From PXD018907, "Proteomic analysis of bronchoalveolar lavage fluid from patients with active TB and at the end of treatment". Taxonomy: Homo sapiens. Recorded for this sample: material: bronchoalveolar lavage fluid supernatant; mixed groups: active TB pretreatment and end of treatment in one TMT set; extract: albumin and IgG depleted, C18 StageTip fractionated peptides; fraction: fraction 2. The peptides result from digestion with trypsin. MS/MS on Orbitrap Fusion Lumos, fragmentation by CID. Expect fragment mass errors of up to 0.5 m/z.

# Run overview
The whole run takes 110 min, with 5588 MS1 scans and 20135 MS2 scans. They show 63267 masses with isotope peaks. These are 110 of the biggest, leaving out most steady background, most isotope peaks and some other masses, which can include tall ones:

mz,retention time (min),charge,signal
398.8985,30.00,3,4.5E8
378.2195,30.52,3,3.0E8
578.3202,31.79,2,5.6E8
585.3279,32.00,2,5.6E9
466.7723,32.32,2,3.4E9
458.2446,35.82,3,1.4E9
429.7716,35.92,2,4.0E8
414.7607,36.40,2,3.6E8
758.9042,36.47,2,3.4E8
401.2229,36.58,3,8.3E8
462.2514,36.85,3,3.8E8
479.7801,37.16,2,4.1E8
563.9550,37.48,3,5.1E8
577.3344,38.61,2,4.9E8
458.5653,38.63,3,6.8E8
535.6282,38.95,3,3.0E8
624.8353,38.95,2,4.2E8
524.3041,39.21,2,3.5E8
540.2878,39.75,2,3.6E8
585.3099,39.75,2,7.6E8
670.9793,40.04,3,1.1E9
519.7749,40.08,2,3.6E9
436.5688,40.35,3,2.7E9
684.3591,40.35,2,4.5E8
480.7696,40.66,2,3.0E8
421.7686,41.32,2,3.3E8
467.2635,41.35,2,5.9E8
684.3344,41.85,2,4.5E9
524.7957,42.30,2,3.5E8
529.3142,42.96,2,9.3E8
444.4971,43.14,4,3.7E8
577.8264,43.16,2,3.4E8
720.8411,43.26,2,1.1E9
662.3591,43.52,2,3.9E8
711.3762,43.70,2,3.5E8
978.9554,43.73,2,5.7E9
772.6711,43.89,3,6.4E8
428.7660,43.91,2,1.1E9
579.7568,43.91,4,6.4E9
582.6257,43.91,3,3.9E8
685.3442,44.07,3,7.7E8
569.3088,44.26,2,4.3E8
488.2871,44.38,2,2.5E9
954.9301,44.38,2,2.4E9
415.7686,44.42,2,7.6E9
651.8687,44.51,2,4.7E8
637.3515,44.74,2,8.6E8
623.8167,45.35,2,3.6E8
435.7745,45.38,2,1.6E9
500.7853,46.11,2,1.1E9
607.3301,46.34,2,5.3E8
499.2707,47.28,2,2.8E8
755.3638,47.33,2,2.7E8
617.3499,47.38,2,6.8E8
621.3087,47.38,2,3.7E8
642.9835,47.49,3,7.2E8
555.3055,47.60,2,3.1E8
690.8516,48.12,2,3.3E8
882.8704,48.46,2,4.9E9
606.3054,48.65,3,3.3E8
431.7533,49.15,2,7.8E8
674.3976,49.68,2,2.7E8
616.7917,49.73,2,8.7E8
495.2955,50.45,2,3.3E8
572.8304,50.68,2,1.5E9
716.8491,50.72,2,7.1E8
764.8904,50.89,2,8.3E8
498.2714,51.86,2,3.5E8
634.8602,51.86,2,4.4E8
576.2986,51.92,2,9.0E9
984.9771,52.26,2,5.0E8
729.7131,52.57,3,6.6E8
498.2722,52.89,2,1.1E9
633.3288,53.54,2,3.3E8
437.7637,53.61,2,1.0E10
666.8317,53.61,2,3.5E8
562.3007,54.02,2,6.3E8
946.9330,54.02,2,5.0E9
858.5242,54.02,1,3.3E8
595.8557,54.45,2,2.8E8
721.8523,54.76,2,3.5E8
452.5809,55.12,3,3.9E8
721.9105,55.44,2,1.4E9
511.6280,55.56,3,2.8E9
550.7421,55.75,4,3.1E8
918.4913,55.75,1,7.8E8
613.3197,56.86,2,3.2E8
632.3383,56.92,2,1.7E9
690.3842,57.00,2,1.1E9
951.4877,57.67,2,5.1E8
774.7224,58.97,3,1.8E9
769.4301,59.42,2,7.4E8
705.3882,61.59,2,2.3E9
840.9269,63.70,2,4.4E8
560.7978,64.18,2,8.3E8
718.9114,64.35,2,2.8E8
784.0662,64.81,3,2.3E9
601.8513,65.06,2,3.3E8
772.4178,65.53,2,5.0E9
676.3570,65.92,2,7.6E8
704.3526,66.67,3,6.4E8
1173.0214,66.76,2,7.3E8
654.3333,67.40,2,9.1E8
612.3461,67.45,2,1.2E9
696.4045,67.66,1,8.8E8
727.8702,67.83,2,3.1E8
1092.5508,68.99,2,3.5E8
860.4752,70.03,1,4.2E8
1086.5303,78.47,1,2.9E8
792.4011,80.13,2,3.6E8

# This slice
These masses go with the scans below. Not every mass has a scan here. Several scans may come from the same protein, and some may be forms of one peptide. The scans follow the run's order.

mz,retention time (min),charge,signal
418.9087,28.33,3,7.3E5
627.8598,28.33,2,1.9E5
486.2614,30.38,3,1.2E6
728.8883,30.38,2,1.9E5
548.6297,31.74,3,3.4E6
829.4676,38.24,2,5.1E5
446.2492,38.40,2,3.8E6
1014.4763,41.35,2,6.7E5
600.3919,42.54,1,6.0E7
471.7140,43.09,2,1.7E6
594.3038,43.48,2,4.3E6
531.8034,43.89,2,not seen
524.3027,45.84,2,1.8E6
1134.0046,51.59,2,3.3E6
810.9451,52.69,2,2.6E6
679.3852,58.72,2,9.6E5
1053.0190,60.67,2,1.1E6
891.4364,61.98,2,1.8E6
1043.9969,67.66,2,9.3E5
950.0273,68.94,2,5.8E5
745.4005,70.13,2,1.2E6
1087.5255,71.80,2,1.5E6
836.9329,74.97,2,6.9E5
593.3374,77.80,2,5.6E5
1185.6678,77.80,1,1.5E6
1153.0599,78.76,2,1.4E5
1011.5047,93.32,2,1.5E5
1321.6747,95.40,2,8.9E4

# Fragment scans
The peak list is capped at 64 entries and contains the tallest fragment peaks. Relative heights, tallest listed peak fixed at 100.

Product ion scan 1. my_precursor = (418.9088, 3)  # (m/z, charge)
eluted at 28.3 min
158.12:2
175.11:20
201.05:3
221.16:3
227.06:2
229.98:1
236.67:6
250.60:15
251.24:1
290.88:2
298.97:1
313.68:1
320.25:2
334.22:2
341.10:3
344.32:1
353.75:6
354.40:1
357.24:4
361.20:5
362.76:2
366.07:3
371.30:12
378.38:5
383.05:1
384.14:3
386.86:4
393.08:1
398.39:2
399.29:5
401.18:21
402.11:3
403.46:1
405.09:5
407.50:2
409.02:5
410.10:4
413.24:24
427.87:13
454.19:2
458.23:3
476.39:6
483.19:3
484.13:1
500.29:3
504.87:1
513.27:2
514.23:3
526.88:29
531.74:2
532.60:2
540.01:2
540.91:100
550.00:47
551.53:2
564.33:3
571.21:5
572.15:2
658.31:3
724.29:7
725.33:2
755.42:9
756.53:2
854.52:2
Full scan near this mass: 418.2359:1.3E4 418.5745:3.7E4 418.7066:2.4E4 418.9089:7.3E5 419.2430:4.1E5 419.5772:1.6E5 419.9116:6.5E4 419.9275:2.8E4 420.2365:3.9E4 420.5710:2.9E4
Call: [TMT6plex]-NRPSGIPER
ID confidence: very high, 99%
Protein: Immunoglobulin lambda variable 3-9 (IGLV3-9, A0A075B6K5) (or a close relative)
Annotation: 158.12: y1-NH3; 175.11: y1; 250.60: b2++; 371.30: b5++; 378.38: y7++; 384.14: y3-NH3; 401.18: y3; 402.11: y3 isotope; 413.24: prec-H2O+++; 427.87: b6++; 476.39: b7++; 500.29: b2; 514.23: y4; 540.91: b8++; 571.21: y5; 572.15: y5 isotope; 658.31: y6; 755.42: y7; 756.53: y7 isotope; 854.52: b6

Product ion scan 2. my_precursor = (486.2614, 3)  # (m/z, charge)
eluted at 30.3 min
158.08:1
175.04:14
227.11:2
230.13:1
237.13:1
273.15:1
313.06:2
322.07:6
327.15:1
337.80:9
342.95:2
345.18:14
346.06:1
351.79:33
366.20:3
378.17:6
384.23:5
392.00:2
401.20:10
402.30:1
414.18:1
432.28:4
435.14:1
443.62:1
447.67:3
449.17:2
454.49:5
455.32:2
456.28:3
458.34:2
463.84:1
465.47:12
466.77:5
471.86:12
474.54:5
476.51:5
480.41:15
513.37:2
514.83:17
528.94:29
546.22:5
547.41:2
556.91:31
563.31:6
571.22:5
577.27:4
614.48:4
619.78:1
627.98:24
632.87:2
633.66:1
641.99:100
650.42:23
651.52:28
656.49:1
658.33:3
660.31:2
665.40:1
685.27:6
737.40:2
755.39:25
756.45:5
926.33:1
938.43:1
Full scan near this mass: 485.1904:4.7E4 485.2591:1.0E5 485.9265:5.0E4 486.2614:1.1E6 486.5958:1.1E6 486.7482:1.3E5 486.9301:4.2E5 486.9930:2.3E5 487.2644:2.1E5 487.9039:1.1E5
Against scan 1, this peptide measures about 202.06 Da heavier. Recurring here: scan 1's y1, y3, y5, y6, y7 and y7++. Moved by the same mass, divided by the ion's charge: scan 1's b2++ to 351.79 (b4++ here), b6++ to 528.94 (b8++ here), b7++ to 577.27 (b9++ here), b8++ to 641.99 (b10++ here).
Call: [TMT6plex]-DSNRPSGIPER
ID confidence: very high, 99%
Protein: Immunoglobulin lambda variable 3-9 (IGLV3-9, A0A075B6K5) (or a close relative)
Annotation: 175.04: y1; 345.18: b1; 351.79: b4++; 378.17: y7++; 384.23: y3-NH3; 401.20: y3; 402.30: y3 isotope; 432.28: b2; 456.28: y8++; 480.41: prec-H2O+++; 528.94: b8++; 546.22: b3; 547.41: b3 isotope; 556.91: y10++; 571.22: y5; 577.27: b9++; 632.87: b10-H2O++; 641.99: b10++; 658.33: y6; 685.27: b4-NH3; 755.39: y7; 756.45: y7 isotope

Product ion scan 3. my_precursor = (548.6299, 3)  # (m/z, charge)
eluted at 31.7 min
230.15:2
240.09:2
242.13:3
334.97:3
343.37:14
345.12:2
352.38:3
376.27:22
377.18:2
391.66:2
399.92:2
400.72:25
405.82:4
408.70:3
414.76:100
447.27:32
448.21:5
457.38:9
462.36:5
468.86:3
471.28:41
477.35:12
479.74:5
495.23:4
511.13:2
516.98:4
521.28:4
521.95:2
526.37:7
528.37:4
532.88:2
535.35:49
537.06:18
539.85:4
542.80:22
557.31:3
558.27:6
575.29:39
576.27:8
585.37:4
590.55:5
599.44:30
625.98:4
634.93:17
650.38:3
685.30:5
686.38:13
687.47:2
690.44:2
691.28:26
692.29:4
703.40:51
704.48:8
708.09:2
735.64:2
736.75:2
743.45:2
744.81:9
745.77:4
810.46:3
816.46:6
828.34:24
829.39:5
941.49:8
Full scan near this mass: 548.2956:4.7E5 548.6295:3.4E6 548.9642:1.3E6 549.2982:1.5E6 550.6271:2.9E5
Call: [TMT6plex]-DSSGDHIQQAK[TMT6plex]
ID confidence: very high, 99%
Protein: V-set and immunoglobulin domain-containing protein 4 (VSIG4, Q9Y279)
Annotation: 345.12: b1; 376.27: y1; 377.18: y1 isotope; 408.70: y5++; 414.76: b6++; 447.27: y2; 448.21: y2 isotope; 471.28: b7++; 477.35: y6++; 542.80: prec-H2O+++; 557.31: y3-H2O; 575.29: y3; 599.44: b9++; 634.93: b10++; 650.38: y10++; 686.38: y4-NH3; 687.47: y4-NH3 isotope; 691.28: b5; 692.29: b5 isotope; 703.40: y4; 704.48: y4 isotope; 816.46: y5; 828.34: b6; 829.39: b6 isotope; 941.49: b7

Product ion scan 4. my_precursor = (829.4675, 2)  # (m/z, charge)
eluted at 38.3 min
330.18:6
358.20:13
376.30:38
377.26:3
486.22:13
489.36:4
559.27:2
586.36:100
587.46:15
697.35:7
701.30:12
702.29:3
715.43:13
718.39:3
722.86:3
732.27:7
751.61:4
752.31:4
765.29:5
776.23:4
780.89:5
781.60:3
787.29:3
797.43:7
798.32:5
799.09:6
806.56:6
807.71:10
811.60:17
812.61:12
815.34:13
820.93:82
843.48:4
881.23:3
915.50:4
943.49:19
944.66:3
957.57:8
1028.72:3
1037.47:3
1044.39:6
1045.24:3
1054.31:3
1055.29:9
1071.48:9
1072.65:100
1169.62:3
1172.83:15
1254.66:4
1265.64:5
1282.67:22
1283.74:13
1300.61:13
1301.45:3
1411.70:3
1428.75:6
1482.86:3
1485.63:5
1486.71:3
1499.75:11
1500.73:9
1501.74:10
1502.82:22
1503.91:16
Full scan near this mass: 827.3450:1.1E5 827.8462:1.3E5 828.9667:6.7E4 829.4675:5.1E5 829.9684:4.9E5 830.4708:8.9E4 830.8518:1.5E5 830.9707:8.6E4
Call: [TMT6plex]-QQTNNQEPIK[TMT6plex]
ID confidence: very high, 99%
Protein: V-set and immunoglobulin domain-containing protein 4 (VSIG4, Q9Y279)
Annotation: 330.18: a1; 358.20: b1; 376.30: y1; 377.26: y1 isotope; 486.22: b2; 489.36: y2; 559.27: a3; 586.36: y3; 697.35: y4-H2O; 701.30: b4; 702.29: b4 isotope; 715.43: y4; 797.43: b5-H2O; 815.34: b5; 820.93: prec-H2O++; 843.48: y5; 915.50: a6; 943.49: b6; 944.66: b6 isotope; 957.57: y6; 1071.48: y7; 1072.65: b7; 1169.62: b8; 1254.66: a9; 1265.64: b9-NH3; 1282.67: b9; 1283.74: b9 isotope; 1300.61: y9; 1301.45: y9 isotope

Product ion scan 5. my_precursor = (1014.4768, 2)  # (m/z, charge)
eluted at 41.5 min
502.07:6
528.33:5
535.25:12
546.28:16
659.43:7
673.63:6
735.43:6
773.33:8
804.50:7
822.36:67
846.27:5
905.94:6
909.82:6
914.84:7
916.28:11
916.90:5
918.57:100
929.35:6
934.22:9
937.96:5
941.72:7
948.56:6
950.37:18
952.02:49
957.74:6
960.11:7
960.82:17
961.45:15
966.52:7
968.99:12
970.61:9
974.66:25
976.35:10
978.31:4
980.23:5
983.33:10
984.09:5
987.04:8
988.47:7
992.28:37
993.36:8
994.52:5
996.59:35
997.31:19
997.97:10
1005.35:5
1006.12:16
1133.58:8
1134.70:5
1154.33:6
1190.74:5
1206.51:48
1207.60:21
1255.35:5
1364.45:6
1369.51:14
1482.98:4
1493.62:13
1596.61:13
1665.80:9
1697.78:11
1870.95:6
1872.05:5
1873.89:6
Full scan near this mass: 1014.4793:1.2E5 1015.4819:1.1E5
Call: [TMT6plex]-TTNLNTC[Carbamidomethyl]GDSAETASTR
ID confidence: very high, 99%
Protein: Pantetheinase (VNN1, O95497)
Annotation: 528.33: b3-H2O; 535.25: y5; 546.28: b3; 659.43: b4; 735.43: y7; 773.33: b5; 804.50: y8-H2O; 822.36: y8; 976.35: y10-H2O; 1005.35: prec-H2O++; 1154.33: y11; 1206.51: b9; 1207.60: b9 isotope; 1255.35: y12; 1364.45: b11; 1369.51: y13; 1493.62: b12; 1596.61: y15; 1665.80: b14; 1697.78: y16

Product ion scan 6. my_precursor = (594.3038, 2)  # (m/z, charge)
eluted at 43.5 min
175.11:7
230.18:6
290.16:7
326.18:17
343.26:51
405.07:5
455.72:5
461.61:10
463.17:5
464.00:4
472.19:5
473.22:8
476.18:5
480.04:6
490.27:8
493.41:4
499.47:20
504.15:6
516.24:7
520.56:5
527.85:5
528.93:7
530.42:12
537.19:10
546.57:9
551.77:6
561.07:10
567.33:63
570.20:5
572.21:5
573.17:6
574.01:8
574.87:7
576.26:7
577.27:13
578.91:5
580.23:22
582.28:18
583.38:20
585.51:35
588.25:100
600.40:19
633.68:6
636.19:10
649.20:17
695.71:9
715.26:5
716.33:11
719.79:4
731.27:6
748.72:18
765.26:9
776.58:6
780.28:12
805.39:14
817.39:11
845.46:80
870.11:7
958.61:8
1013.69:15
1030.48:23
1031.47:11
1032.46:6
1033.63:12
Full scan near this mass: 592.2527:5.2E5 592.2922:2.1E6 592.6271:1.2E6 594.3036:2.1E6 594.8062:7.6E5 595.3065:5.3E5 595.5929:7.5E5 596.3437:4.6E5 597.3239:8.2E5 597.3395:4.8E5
Call: [TMT6plex]-GWDQEPAR
ID confidence: very high, 99%
Protein: Lipolysis-stimulated lipoprotein receptor (LSR, Q86X29)
Annotation: 175.11: y1; 326.18: y3-NH3; 343.26: y3; 472.19: y4; 473.22: b2; 570.20: b3-H2O; 582.28: y5-H2O; 583.38: y5-NH3; 585.51: prec-H2O++; 588.25: b3; 600.40: y5; 715.26: y6; 716.33: b4; 845.46: b5; 1013.69: b7

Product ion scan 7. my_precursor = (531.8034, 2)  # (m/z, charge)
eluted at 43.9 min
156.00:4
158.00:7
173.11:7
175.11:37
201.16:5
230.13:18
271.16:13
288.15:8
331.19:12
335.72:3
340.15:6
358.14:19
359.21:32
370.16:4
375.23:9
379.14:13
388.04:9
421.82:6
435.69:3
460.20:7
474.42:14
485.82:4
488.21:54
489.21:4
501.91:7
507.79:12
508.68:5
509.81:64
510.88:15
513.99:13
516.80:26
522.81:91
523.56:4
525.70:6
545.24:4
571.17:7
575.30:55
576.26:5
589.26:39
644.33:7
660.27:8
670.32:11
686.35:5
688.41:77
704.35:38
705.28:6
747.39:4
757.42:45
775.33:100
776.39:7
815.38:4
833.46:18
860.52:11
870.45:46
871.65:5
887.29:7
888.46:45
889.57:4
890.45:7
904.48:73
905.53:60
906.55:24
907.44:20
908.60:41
Call: [TMT6plex]-EETVSLR
ID confidence: very high, 99%
Protein: Proteasome subunit beta type-1 (PSMB1, P20618)
Annotation: 158.00: y1-NH3; 175.11: y1; 271.16: y2-NH3; 288.15: y2; 331.19: a1; 358.14: y3-NH3; 359.21: b1; 375.23: y3; 460.20: a2; 474.42: y4; 488.21: b2; 489.21: b2 isotope; 522.81: prec-H2O++; 571.17: b3-H2O; 575.30: y5; 576.26: y5 isotope; 589.26: b3; 670.32: b4-H2O; 686.35: y6-H2O; 688.41: b4; 704.35: y6; 705.28: y6 isotope; 747.39: a5; 775.33: b5; 776.39: b5 isotope; 870.45: b6-H2O; 871.65: b6-H2O isotope; 888.46: b6; 889.57: b6 isotope

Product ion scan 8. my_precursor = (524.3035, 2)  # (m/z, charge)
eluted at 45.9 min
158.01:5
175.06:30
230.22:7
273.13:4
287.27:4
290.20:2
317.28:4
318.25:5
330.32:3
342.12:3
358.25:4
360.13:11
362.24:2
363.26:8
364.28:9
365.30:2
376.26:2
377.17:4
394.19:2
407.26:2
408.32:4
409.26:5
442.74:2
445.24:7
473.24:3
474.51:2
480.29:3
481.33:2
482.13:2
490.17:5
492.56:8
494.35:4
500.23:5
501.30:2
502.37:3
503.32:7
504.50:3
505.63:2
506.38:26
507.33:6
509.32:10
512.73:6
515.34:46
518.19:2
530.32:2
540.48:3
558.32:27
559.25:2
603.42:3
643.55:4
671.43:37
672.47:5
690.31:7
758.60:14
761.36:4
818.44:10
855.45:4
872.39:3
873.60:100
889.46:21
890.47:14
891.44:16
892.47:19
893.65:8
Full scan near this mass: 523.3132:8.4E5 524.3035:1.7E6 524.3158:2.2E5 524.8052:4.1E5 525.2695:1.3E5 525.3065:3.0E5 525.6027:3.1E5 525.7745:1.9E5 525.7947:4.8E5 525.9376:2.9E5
Call: [TMT6plex]-GASLISDR
ID confidence: very high, 99%
Protein: Prothrombin (F2, P00734)
Annotation: 175.06: y1; 273.13: y2-NH3; 287.27: b1; 290.20: y2; 358.25: b2; 360.13: y3-NH3; 377.17: y3; 445.24: b3; 473.24: y4-NH3; 490.17: y4; 515.34: prec-H2O++; 530.32: a4; 558.32: b4; 559.25: b4 isotope; 603.42: y5; 671.43: b5; 672.47: b5 isotope; 690.31: y6; 758.60: b6; 761.36: y7; 855.45: b7-H2O; 873.60: b7

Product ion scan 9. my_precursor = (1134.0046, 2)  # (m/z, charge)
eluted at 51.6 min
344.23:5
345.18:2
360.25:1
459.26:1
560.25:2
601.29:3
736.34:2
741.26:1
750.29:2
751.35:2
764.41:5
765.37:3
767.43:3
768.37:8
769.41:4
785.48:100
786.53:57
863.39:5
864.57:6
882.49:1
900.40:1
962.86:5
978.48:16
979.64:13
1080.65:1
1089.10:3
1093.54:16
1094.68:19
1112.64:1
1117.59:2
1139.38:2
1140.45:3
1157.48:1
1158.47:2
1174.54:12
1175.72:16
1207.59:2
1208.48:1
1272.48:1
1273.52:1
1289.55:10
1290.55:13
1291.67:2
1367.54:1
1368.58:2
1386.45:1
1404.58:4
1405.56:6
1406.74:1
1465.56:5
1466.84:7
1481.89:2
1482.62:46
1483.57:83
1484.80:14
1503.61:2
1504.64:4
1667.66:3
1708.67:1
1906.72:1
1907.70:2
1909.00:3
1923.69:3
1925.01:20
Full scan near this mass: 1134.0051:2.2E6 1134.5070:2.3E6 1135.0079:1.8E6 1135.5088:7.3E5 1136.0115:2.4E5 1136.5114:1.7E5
Call: [TMT6plex]-NPC[Carbamidomethyl]YVDDNC[Carbamidomethyl]DPQTVANR
ID confidence: very high, 99%
Protein: Aldehyde dehydrogenase family 3 member B1 (ALDH3B1, P43353) (or a close relative)
Annotation: 344.23: b1; 360.25: y3; 459.26: y4; 601.29: b3; 736.34: a4; 764.41: b4; 765.37: b4 isotope; 767.43: y7-H2O; 768.37: y7-NH3; 769.41: y7-NH3 isotope; 785.48: y7; 786.53: y7 isotope; 863.39: b5; 882.49: y8-H2O; 978.48: b6; 1093.54: b7; 1174.54: y10; 1207.59: b8; 1208.48: b8 isotope; 1289.55: y11; 1367.54: b9; 1404.58: y12; 1465.56: b10-NH3; 1482.62: b10; 1923.69: y16

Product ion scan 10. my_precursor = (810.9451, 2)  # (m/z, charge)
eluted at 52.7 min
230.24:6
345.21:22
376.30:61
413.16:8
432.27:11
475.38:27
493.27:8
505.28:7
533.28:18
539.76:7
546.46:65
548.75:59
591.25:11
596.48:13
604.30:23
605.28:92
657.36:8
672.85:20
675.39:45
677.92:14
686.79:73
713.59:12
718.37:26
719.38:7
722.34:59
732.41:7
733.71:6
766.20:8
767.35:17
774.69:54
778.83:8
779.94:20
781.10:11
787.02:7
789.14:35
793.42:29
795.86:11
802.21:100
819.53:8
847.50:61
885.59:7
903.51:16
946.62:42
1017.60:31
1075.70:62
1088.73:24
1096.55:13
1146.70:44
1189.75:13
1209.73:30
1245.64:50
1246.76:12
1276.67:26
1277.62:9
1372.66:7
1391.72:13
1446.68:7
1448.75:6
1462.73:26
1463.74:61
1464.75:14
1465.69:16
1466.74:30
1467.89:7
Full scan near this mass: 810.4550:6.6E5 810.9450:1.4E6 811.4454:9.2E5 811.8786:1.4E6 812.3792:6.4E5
Call: [TMT6plex]-DSTANEVEAVK[TMT6plex]
ID confidence: very high, 99%
Protein: Protein disulfide-isomerase (P4HB, P07237)
Annotation: 345.21: b1; 376.30: y1; 432.27: b2; 475.38: y2; 505.28: a3; 533.28: b3; 546.46: y3; 604.30: b4; 657.36: y4-H2O; 675.39: y4; 718.37: b5; 719.38: b5 isotope; 774.69: y5; 802.21: prec-H2O++; 819.53: a6; 847.50: b6; 885.59: y6-H2O; 903.51: y6; 946.62: b7; 1017.60: y7; 1075.70: b8; 1088.73: y8; 1146.70: b9; 1189.75: y9; 1245.64: b10; 1246.76: b10 isotope; 1276.67: y10; 1277.62: y10 isotope

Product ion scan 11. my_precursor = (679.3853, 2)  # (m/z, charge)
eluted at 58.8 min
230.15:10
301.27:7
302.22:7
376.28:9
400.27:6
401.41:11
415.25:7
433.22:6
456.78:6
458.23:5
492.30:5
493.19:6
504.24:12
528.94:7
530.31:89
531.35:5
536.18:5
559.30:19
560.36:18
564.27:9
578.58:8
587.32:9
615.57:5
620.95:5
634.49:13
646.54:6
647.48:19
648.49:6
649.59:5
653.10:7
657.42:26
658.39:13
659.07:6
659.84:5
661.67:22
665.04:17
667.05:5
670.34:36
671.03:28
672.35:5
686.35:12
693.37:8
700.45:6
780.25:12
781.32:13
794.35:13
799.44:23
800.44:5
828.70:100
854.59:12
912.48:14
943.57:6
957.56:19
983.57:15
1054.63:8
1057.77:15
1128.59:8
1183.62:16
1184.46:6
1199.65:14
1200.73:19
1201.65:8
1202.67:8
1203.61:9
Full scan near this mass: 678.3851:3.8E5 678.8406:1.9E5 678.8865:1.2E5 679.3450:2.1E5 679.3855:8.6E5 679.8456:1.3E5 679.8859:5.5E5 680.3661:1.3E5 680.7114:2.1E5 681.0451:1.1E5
Call: [TMT6plex]-ANDGVLLAAER
ID confidence: very high, 99%
Protein: Proteasome subunit alpha type-4 (PSMA4, P25789)
Annotation: 301.27: b1; 415.25: b2; 530.31: b3; 531.35: b3 isotope; 559.30: y5 or a4; 587.32: b4; 670.34: prec-H2O++; 672.35: y6; 686.35: b5; 799.44: b6; 800.44: b6 isotope; 828.70: y8; 912.48: b7; 943.57: y9; 983.57: b8; 1054.63: b9; 1183.62: b10; 1184.46: b10 isotope

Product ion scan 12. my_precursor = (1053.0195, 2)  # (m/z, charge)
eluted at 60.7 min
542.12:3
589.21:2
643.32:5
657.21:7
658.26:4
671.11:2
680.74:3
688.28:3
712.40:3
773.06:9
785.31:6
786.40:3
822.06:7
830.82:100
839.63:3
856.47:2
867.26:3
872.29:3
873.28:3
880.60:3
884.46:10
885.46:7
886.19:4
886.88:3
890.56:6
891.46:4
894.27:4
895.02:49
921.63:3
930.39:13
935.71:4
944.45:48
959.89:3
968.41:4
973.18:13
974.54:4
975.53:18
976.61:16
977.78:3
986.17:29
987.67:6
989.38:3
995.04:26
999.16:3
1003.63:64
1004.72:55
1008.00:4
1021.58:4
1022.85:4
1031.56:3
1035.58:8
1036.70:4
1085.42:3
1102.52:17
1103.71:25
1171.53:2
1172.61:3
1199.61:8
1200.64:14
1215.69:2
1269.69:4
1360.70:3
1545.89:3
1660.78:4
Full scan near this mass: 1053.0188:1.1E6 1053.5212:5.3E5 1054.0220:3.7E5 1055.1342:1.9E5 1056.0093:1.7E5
Call: [TMT6plex]-RQEC[Carbamidomethyl]SIPVC[Carbamidomethyl]GQDQVTV
ID confidence: very high, 99%
Protein: Prothrombin (F2, P00734)
Annotation: 643.32: b3; 773.06: b11++; 785.31: b4-H2O; 830.82: b12++; 872.29: b5-H2O; 873.28: b5-NH3; 890.56: b5; 891.46: b5 isotope; 944.45: b14++; 975.53: a6; 1003.63: b6; 1085.42: y10-NH3; 1102.52: y10; 1199.61: b8; 1215.69: y11

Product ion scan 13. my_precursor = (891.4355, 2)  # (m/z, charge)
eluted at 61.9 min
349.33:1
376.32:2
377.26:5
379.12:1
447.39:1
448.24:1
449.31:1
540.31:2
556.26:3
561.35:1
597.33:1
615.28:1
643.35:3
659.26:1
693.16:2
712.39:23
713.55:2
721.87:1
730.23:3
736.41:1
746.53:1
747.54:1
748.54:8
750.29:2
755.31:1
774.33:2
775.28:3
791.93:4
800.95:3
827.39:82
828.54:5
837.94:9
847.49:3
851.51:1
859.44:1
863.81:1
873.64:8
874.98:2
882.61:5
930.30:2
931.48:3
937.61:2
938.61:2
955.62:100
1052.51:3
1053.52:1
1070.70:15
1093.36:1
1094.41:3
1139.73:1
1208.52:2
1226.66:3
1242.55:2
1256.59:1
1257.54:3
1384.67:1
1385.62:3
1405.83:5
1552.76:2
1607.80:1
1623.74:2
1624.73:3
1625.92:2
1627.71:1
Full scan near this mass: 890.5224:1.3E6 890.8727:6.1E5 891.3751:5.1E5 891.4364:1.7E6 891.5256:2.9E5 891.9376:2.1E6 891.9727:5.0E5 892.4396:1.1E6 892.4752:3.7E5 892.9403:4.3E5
Call: [TMT6plex]-FYGDDPQSSPNLGR
ID confidence: very high, 99%
Protein: Aldehyde dehydrogenase family 3 member B1 (ALDH3B1, P43353)
Annotation: 377.26: b1; 540.31: b2; 556.26: y5; 643.35: y6; 712.39: b4; 713.55: b4 isotope; 730.23: y7; 827.39: b5; 828.54: b5 isotope; 882.61: prec-H2O++; 937.61: y9-H2O; 955.62: y9; 1070.70: y10; 1226.66: b9; 1242.55: y12; 1405.83: y13

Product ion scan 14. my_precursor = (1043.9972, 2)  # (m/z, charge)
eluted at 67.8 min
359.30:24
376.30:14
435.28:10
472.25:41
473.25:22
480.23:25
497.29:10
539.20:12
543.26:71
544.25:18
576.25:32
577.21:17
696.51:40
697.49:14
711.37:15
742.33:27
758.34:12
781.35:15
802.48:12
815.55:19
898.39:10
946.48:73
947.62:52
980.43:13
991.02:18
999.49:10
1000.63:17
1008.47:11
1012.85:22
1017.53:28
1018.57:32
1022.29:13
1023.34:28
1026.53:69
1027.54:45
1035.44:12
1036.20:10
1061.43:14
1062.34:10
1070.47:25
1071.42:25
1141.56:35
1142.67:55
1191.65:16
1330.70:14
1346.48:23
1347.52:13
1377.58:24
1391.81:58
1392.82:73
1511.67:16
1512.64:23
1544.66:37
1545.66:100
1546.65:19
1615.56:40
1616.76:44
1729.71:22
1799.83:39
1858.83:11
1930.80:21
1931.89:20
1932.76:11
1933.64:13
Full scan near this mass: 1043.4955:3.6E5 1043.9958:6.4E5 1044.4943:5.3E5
Call: [TMT6plex]-ELAPAWEDTSPEQDNR
ID confidence: high, 90%
Protein: Microtubule-associated protein 1A (MAP1A, P78559)
Annotation: 359.30: b1; 472.25: b2; 543.26: b3; 544.25: b3 isotope; 711.37: b5; 758.34: y6; 946.48: y8; 947.62: y8 isotope; 1008.47: b7-H2O; 1026.53: b7; 1027.54: b7 isotope; 1061.43: y9; 1062.34: y9 isotope; 1141.56: b8; 1544.66: y13; 1615.56: y14

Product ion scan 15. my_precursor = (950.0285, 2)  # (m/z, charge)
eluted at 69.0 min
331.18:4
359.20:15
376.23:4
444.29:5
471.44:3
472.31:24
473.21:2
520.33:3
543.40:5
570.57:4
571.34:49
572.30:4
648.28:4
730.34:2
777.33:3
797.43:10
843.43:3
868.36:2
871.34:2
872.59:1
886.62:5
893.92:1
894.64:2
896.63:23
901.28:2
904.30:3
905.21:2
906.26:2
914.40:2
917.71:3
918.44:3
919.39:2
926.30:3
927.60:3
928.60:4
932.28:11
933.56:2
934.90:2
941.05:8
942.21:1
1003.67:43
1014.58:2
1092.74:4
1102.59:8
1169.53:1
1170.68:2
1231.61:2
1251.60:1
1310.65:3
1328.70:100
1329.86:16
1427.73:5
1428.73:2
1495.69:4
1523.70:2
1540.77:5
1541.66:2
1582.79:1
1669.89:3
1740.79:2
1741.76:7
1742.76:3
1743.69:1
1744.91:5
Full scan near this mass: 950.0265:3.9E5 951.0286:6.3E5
Call: [TMT6plex]-ELVPEVPEEQGSK[TMT6plex]
ID confidence: very high, 99%
Protein: Microtubule-associated protein 1A (MAP1A, P78559)
Annotation: 331.18: a1; 359.20: b1; 376.23: y1; 444.29: a2; 472.31: b2; 473.21: b2 isotope; 520.33: y3; 543.40: a3; 571.34: b3; 572.30: b3 isotope; 648.28: y4; 777.33: y5; 797.43: b5; 896.63: b6; 941.05: prec-H2O++; 1003.67: y7; 1102.59: y8; 1251.60: b9; 1310.65: y10-H2O; 1328.70: y10; 1329.86: y10 isotope; 1427.73: y11; 1428.73: y11 isotope; 1495.69: a12; 1523.70: b12; 1540.77: y12; 1541.66: y12 isotope

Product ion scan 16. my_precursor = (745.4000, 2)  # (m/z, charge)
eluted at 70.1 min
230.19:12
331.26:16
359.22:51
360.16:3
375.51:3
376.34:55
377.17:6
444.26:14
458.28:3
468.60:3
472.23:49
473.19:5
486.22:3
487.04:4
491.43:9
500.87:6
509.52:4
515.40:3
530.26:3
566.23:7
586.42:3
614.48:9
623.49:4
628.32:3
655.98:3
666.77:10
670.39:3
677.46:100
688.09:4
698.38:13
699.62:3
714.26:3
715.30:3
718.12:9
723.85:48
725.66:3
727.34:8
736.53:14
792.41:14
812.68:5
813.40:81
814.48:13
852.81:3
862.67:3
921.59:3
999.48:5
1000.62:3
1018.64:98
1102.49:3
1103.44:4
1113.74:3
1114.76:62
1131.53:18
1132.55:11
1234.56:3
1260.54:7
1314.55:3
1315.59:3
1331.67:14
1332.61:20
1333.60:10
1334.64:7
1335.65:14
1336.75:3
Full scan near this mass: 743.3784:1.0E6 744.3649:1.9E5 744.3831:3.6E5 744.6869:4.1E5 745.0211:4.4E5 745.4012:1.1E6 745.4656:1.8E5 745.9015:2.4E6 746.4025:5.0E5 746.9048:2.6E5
Call: [TMT6plex]-ELPEDWDK[TMT6plex]
ID confidence: very high, 99%
Protein: Protein disulfide-isomerase (P4HB, P07237)
Annotation: 331.26: a1; 359.22: b1; 360.16: b1 isotope; 376.34: y1; 377.17: y1 isotope; 444.26: a2; 472.23: b2; 473.19: b2 isotope; 491.43: y2; 670.39: a4; 677.46: y3; 698.38: b4; 736.53: prec-H2O++; 792.41: y4; 813.40: b5; 814.48: b5 isotope; 921.59: y5; 999.48: b6; 1018.64: y6; 1114.76: b7; 1131.53: y7; 1132.55: y7 isotope

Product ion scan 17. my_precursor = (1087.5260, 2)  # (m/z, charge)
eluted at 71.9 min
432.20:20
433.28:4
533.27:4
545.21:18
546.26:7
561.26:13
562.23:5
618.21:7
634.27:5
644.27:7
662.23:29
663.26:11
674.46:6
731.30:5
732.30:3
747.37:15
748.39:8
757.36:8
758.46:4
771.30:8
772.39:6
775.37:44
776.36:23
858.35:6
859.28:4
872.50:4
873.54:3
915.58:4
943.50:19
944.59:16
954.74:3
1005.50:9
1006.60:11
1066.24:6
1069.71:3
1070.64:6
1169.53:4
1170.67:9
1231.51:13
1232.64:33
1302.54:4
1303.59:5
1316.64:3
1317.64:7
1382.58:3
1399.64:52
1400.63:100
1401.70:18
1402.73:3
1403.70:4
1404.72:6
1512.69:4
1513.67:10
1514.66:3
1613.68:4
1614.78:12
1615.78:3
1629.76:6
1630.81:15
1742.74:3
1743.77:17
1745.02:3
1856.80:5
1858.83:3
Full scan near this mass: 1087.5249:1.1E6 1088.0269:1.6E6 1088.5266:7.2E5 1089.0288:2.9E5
Call: [TMT6plex]-SDETLPAPEFSPEPESGR
ID confidence: very high, 99%
Protein: Alpha-1B-glycoprotein (A1BG, P04217)
Annotation: 432.20: b2; 433.28: b2 isotope; 533.27: a3; 545.21: y5; 546.26: y5 isotope; 561.26: b3; 562.23: b3 isotope; 634.27: a4; 644.27: b4-H2O; 662.23: b4; 663.26: b4 isotope; 674.46: y6; 747.37: a5; 757.36: b5-H2O; 758.46: b5-H2O isotope; 771.30: y7; 775.37: b5; 776.36: b5 isotope; 858.35: y8; 859.28: y8 isotope; 872.50: b6; 915.58: a7; 943.50: b7; 1005.50: y9; 1169.53: b9; 1231.51: y11; 1302.54: y12; 1316.64: b10; 1382.58: y13-NH3; 1399.64: y13; 1403.70: b11; 1512.69: y14; 1613.68: y15; 1629.76: b13; 1742.74: y16

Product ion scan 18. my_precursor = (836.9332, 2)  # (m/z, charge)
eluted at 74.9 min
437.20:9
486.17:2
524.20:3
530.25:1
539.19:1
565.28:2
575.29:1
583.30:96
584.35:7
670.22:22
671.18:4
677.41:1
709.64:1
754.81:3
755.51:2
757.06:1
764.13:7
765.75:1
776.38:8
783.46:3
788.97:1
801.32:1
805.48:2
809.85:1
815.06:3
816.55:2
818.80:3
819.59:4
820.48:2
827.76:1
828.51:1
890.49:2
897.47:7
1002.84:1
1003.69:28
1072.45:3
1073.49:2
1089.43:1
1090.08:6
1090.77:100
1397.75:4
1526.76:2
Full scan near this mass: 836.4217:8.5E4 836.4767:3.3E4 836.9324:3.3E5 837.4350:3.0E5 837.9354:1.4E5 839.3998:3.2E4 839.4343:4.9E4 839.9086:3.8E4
Call: [TMT6plex]-SEGSSVNLSPPLEQ
ID confidence: very high, 99%
Protein: Prothrombin (F2, P00734)
Annotation: 486.17: y4; 583.30: y5; 584.35: y5 isotope; 670.22: y6; 671.18: y6 isotope; 776.38: b6; 783.46: y7; 890.49: b7; 897.47: y8; 1003.69: b8; 1072.45: b9-H2O; 1090.77: b9; 1397.75: b12; 1526.76: b13

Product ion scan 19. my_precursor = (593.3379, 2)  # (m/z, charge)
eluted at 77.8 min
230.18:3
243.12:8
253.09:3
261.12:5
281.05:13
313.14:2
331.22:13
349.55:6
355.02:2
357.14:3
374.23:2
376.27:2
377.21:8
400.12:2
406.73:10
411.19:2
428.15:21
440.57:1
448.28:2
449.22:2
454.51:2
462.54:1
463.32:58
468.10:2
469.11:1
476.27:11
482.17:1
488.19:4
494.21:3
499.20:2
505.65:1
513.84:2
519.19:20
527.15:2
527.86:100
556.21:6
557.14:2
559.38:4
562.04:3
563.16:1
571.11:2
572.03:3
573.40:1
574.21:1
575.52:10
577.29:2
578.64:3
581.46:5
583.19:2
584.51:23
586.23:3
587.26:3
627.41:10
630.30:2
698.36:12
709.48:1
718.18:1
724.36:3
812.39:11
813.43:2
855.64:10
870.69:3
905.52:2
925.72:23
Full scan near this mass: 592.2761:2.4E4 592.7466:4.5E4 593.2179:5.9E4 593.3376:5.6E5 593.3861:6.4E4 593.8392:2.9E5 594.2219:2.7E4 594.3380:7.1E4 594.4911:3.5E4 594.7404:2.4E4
Call: [TMT6plex]-TPGAAANLEL
ID confidence: very high, 99%
Protein: Alpha-1B-glycoprotein (A1BG, P04217)
Annotation: 243.12: y2-H2O; 261.12: y2; 331.22: b1; 374.23: y3; 400.12: a2; 428.15: b2; 488.19: y4; 556.21: b4; 557.14: b4 isotope; 559.38: y5; 584.51: prec-H2O++; 627.41: b5; 630.30: y6; 698.36: b6; 812.39: b7; 813.43: b7 isotope; 855.64: y9; 925.72: b8

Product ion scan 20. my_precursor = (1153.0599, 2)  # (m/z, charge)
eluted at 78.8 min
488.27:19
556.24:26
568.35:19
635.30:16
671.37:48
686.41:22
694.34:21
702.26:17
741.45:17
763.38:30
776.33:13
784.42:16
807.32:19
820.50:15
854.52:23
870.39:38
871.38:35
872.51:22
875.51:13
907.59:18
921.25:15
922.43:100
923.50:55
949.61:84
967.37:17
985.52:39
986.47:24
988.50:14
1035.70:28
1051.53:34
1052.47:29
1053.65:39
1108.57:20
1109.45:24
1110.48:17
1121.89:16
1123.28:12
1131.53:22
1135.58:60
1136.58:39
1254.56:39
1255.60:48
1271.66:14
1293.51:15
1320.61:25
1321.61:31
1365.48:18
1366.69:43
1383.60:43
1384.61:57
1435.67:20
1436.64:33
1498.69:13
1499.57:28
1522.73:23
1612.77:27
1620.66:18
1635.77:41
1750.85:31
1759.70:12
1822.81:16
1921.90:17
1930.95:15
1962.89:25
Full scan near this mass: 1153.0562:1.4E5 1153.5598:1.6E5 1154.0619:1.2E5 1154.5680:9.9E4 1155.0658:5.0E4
Call: [TMT6plex]-ESTFLDEGPDDEQEVPLR
ID confidence: high, 90%
Protein: Microtubule-associated protein 1A (MAP1A, P78559)
Annotation: 694.34: b4; 741.45: y6; 807.32: b5; 870.39: y7; 922.43: b6; 923.50: b6 isotope; 967.37: y8-H2O; 985.52: y8; 986.47: y8 isotope; 1051.53: b7; 1108.57: b8; 1254.56: y11; 1320.61: b10; 1383.60: y12; 1435.67: b11; 1498.69: y13

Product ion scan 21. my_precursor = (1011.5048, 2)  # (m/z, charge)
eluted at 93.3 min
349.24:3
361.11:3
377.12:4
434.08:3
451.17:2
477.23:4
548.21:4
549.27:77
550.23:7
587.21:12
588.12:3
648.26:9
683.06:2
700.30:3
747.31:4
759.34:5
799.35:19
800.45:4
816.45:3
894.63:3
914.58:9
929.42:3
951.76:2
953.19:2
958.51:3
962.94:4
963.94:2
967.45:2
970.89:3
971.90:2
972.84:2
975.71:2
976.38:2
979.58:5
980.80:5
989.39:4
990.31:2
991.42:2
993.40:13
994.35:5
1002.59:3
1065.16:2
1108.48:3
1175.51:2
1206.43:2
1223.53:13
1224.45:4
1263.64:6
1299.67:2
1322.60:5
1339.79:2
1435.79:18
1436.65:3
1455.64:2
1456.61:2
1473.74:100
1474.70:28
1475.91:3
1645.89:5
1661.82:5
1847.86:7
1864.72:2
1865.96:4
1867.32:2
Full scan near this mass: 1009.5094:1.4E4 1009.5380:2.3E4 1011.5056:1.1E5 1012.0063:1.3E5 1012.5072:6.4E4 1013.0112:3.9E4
Call: [TMT6plex]-FGDPLGYEDVIPEADR
ID confidence: very high, 99%
Protein: Integrin alpha-M (ITGAM, P11215)
Annotation: 349.24: a1; 361.11: y3; 377.12: b1; 434.08: b2; 549.27: b3; 550.23: b3 isotope; 587.21: y5; 588.12: y5 isotope; 700.30: y6; 759.34: b5; 799.35: y7; 800.45: y7 isotope; 816.45: b6; 914.58: y8; 979.58: b7; 1002.59: prec-H2O++; 1108.48: b8; 1223.53: b9; 1224.45: b9 isotope; 1263.64: y11; 1322.60: b10; 1435.79: b11; 1436.65: b11 isotope; 1455.64: y13-H2O; 1473.74: y13; 1474.70: y13 isotope; 1645.89: y15; 1661.82: b13; 1847.86: b15

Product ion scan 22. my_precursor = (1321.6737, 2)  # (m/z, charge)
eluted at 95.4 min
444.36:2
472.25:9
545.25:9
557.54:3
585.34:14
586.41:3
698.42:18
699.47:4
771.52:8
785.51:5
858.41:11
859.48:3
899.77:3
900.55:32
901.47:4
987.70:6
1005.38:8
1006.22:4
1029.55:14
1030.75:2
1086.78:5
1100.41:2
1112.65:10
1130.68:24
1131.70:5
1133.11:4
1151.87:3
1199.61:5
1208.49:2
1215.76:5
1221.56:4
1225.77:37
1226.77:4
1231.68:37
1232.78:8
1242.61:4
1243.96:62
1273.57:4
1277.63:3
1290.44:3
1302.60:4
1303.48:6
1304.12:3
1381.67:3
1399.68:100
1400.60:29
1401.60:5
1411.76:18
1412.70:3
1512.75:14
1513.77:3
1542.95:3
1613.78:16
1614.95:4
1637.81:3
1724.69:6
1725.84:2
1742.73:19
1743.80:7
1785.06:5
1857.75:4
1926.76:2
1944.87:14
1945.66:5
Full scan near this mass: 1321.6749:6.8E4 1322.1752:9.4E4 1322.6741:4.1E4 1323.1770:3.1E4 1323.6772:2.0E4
Compared with scan 17, this peptide measures about 468.30 Da heavier. Recurring here: that scan's y8, y9, y11, y12, y13, y14, y15 and y16. Shifted by that mass: scan 17's b2 to 900.55 (b6 here), b3 to 1029.55 (b7 here), b4 to 1130.68 (b8 here), b7 to 1411.76 (b11 here), b9 to 1637.81 (b13 here).
Call: [TMT6plex]-ELILSDETLPAPEFSPEPESGR
ID confidence: very high, 99%
Protein: Alpha-1B-glycoprotein (A1BG, P04217)
Annotation: 444.36: a2; 472.25: b2; 545.25: y5; 585.34: b3; 586.41: b3 isotope; 698.42: b4; 699.47: b4 isotope; 771.52: y7; 785.51: b5; 858.41: y8; 859.48: y8 isotope; 900.55: b6; 901.47: b6 isotope; 1005.38: y9; 1006.22: y9 isotope; 1029.55: b7; 1112.65: b8-H2O; 1130.68: b8; 1131.70: b8 isotope; 1215.76: a9; 1225.77: b9-H2O; 1226.77: b9-H2O isotope; 1231.68: y11; 1232.78: y11 isotope; 1302.60: y12; 1381.67: y13-H2O; 1399.68: y13; 1400.60: y13 isotope; 1411.76: b11; 1412.70: b11 isotope; 1512.75: y14; 1513.77: y14 isotope; 1613.78: y15; 1614.95: y15 isotope; 1637.81: b13; 1742.73: y16; 1743.80: y16 isotope; 1785.06: b14; 1857.75: y17; 1944.87: y18

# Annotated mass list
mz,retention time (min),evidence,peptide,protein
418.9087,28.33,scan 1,[TMT6plex]-NRPSGIPER,IGLV3-9 (or a close relative)
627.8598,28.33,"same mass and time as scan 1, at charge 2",[TMT6plex]-NRPSGIPER,IGLV3-9 (or a close relative)
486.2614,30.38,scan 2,[TMT6plex]-DSNRPSGIPER,IGLV3-9 (or a close relative)
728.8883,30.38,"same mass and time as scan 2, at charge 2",[TMT6plex]-DSNRPSGIPER,IGLV3-9 (or a close relative)
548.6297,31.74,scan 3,[TMT6plex]-DSSGDHIQQAK[TMT6plex],VSIG4
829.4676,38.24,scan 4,[TMT6plex]-QQTNNQEPIK[TMT6plex],VSIG4
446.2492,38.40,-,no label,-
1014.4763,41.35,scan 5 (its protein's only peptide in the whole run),[TMT6plex]-TTNLNTC[Carbamidomethyl]GDSAETASTR,VNN1 (rests on one peptide)
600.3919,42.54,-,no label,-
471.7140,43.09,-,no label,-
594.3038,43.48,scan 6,[TMT6plex]-GWDQEPAR,LSR
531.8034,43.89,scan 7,[TMT6plex]-EETVSLR,PSMB1
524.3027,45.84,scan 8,[TMT6plex]-GASLISDR,F2
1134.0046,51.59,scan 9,[TMT6plex]-NPC[Carbamidomethyl]YVDDNC[Carbamidomethyl]DPQTVANR,ALDH3B1 (or a close relative)
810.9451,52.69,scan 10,[TMT6plex]-DSTANEVEAVK[TMT6plex],P4HB
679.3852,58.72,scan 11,[TMT6plex]-ANDGVLLAAER,PSMA4
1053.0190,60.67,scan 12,[TMT6plex]-RQEC[Carbamidomethyl]SIPVC[Carbamidomethyl]GQDQVTV,F2
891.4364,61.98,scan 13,[TMT6plex]-FYGDDPQSSPNLGR,ALDH3B1
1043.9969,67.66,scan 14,[TMT6plex]-ELAPAWEDTSPEQDNR,MAP1A
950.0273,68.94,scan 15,[TMT6plex]-ELVPEVPEEQGSK[TMT6plex],MAP1A
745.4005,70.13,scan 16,[TMT6plex]-ELPEDWDK[TMT6plex],P4HB
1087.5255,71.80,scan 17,[TMT6plex]-SDETLPAPEFSPEPESGR,A1BG
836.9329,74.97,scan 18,[TMT6plex]-SEGSSVNLSPPLEQ,F2
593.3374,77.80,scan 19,[TMT6plex]-TPGAAANLEL,A1BG
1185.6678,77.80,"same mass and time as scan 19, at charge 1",[TMT6plex]-TPGAAANLEL,A1BG
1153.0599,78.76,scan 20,[TMT6plex]-ESTFLDEGPDDEQEVPLR,MAP1A
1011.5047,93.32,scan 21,[TMT6plex]-FGDPLGYEDVIPEADR,ITGAM
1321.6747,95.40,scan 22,[TMT6plex]-ELILSDETLPAPEFSPEPESGR,A1BG

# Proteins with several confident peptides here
- Scans 1 and 2: 2 peptides of Immunoglobulin lambda variable 3-9 (IGLV3-9, A0A075B6K5). These scans cover residues 69-79 of its 115 residues. Each could also come from a close relative.
- Scans 3 and 4: 2 peptides of V-set and immunoglobulin domain-containing protein 4 (VSIG4, Q9Y279). These scans cover residues 71-81 and 180-189 of its 399 residues.
- Scans 8, 12 and 18: 3 peptides of Prothrombin (F2, P00734). These scans cover residues 178-193, 199-212 and 392-399 of its 622 residues.
- Scans 9 and 13: 2 peptides of Aldehyde dehydrogenase family 3 member B1 (ALDH3B1, P43353). These scans cover residues 215-231 and 271-284 of its 468 residues. 1 of the peptides could also come from a close relative.
- Scans 10 and 16: 2 peptides of Protein disulfide-isomerase (P4HB, P07237). These scans cover residues 359-366 and 426-436 of its 508 residues.
- Scans 14, 15 and 20: 3 peptides of Microtubule-associated protein 1A (MAP1A, P78559). These scans cover residues 594-606, 1666-1681 and 1726-1743 of its 2803 residues.
- Scans 17, 19 and 22: 3 peptides of Alpha-1B-glycoprotein (A1BG, P04217). These scans cover residues 298-319 and 448-457 of its 495 residues.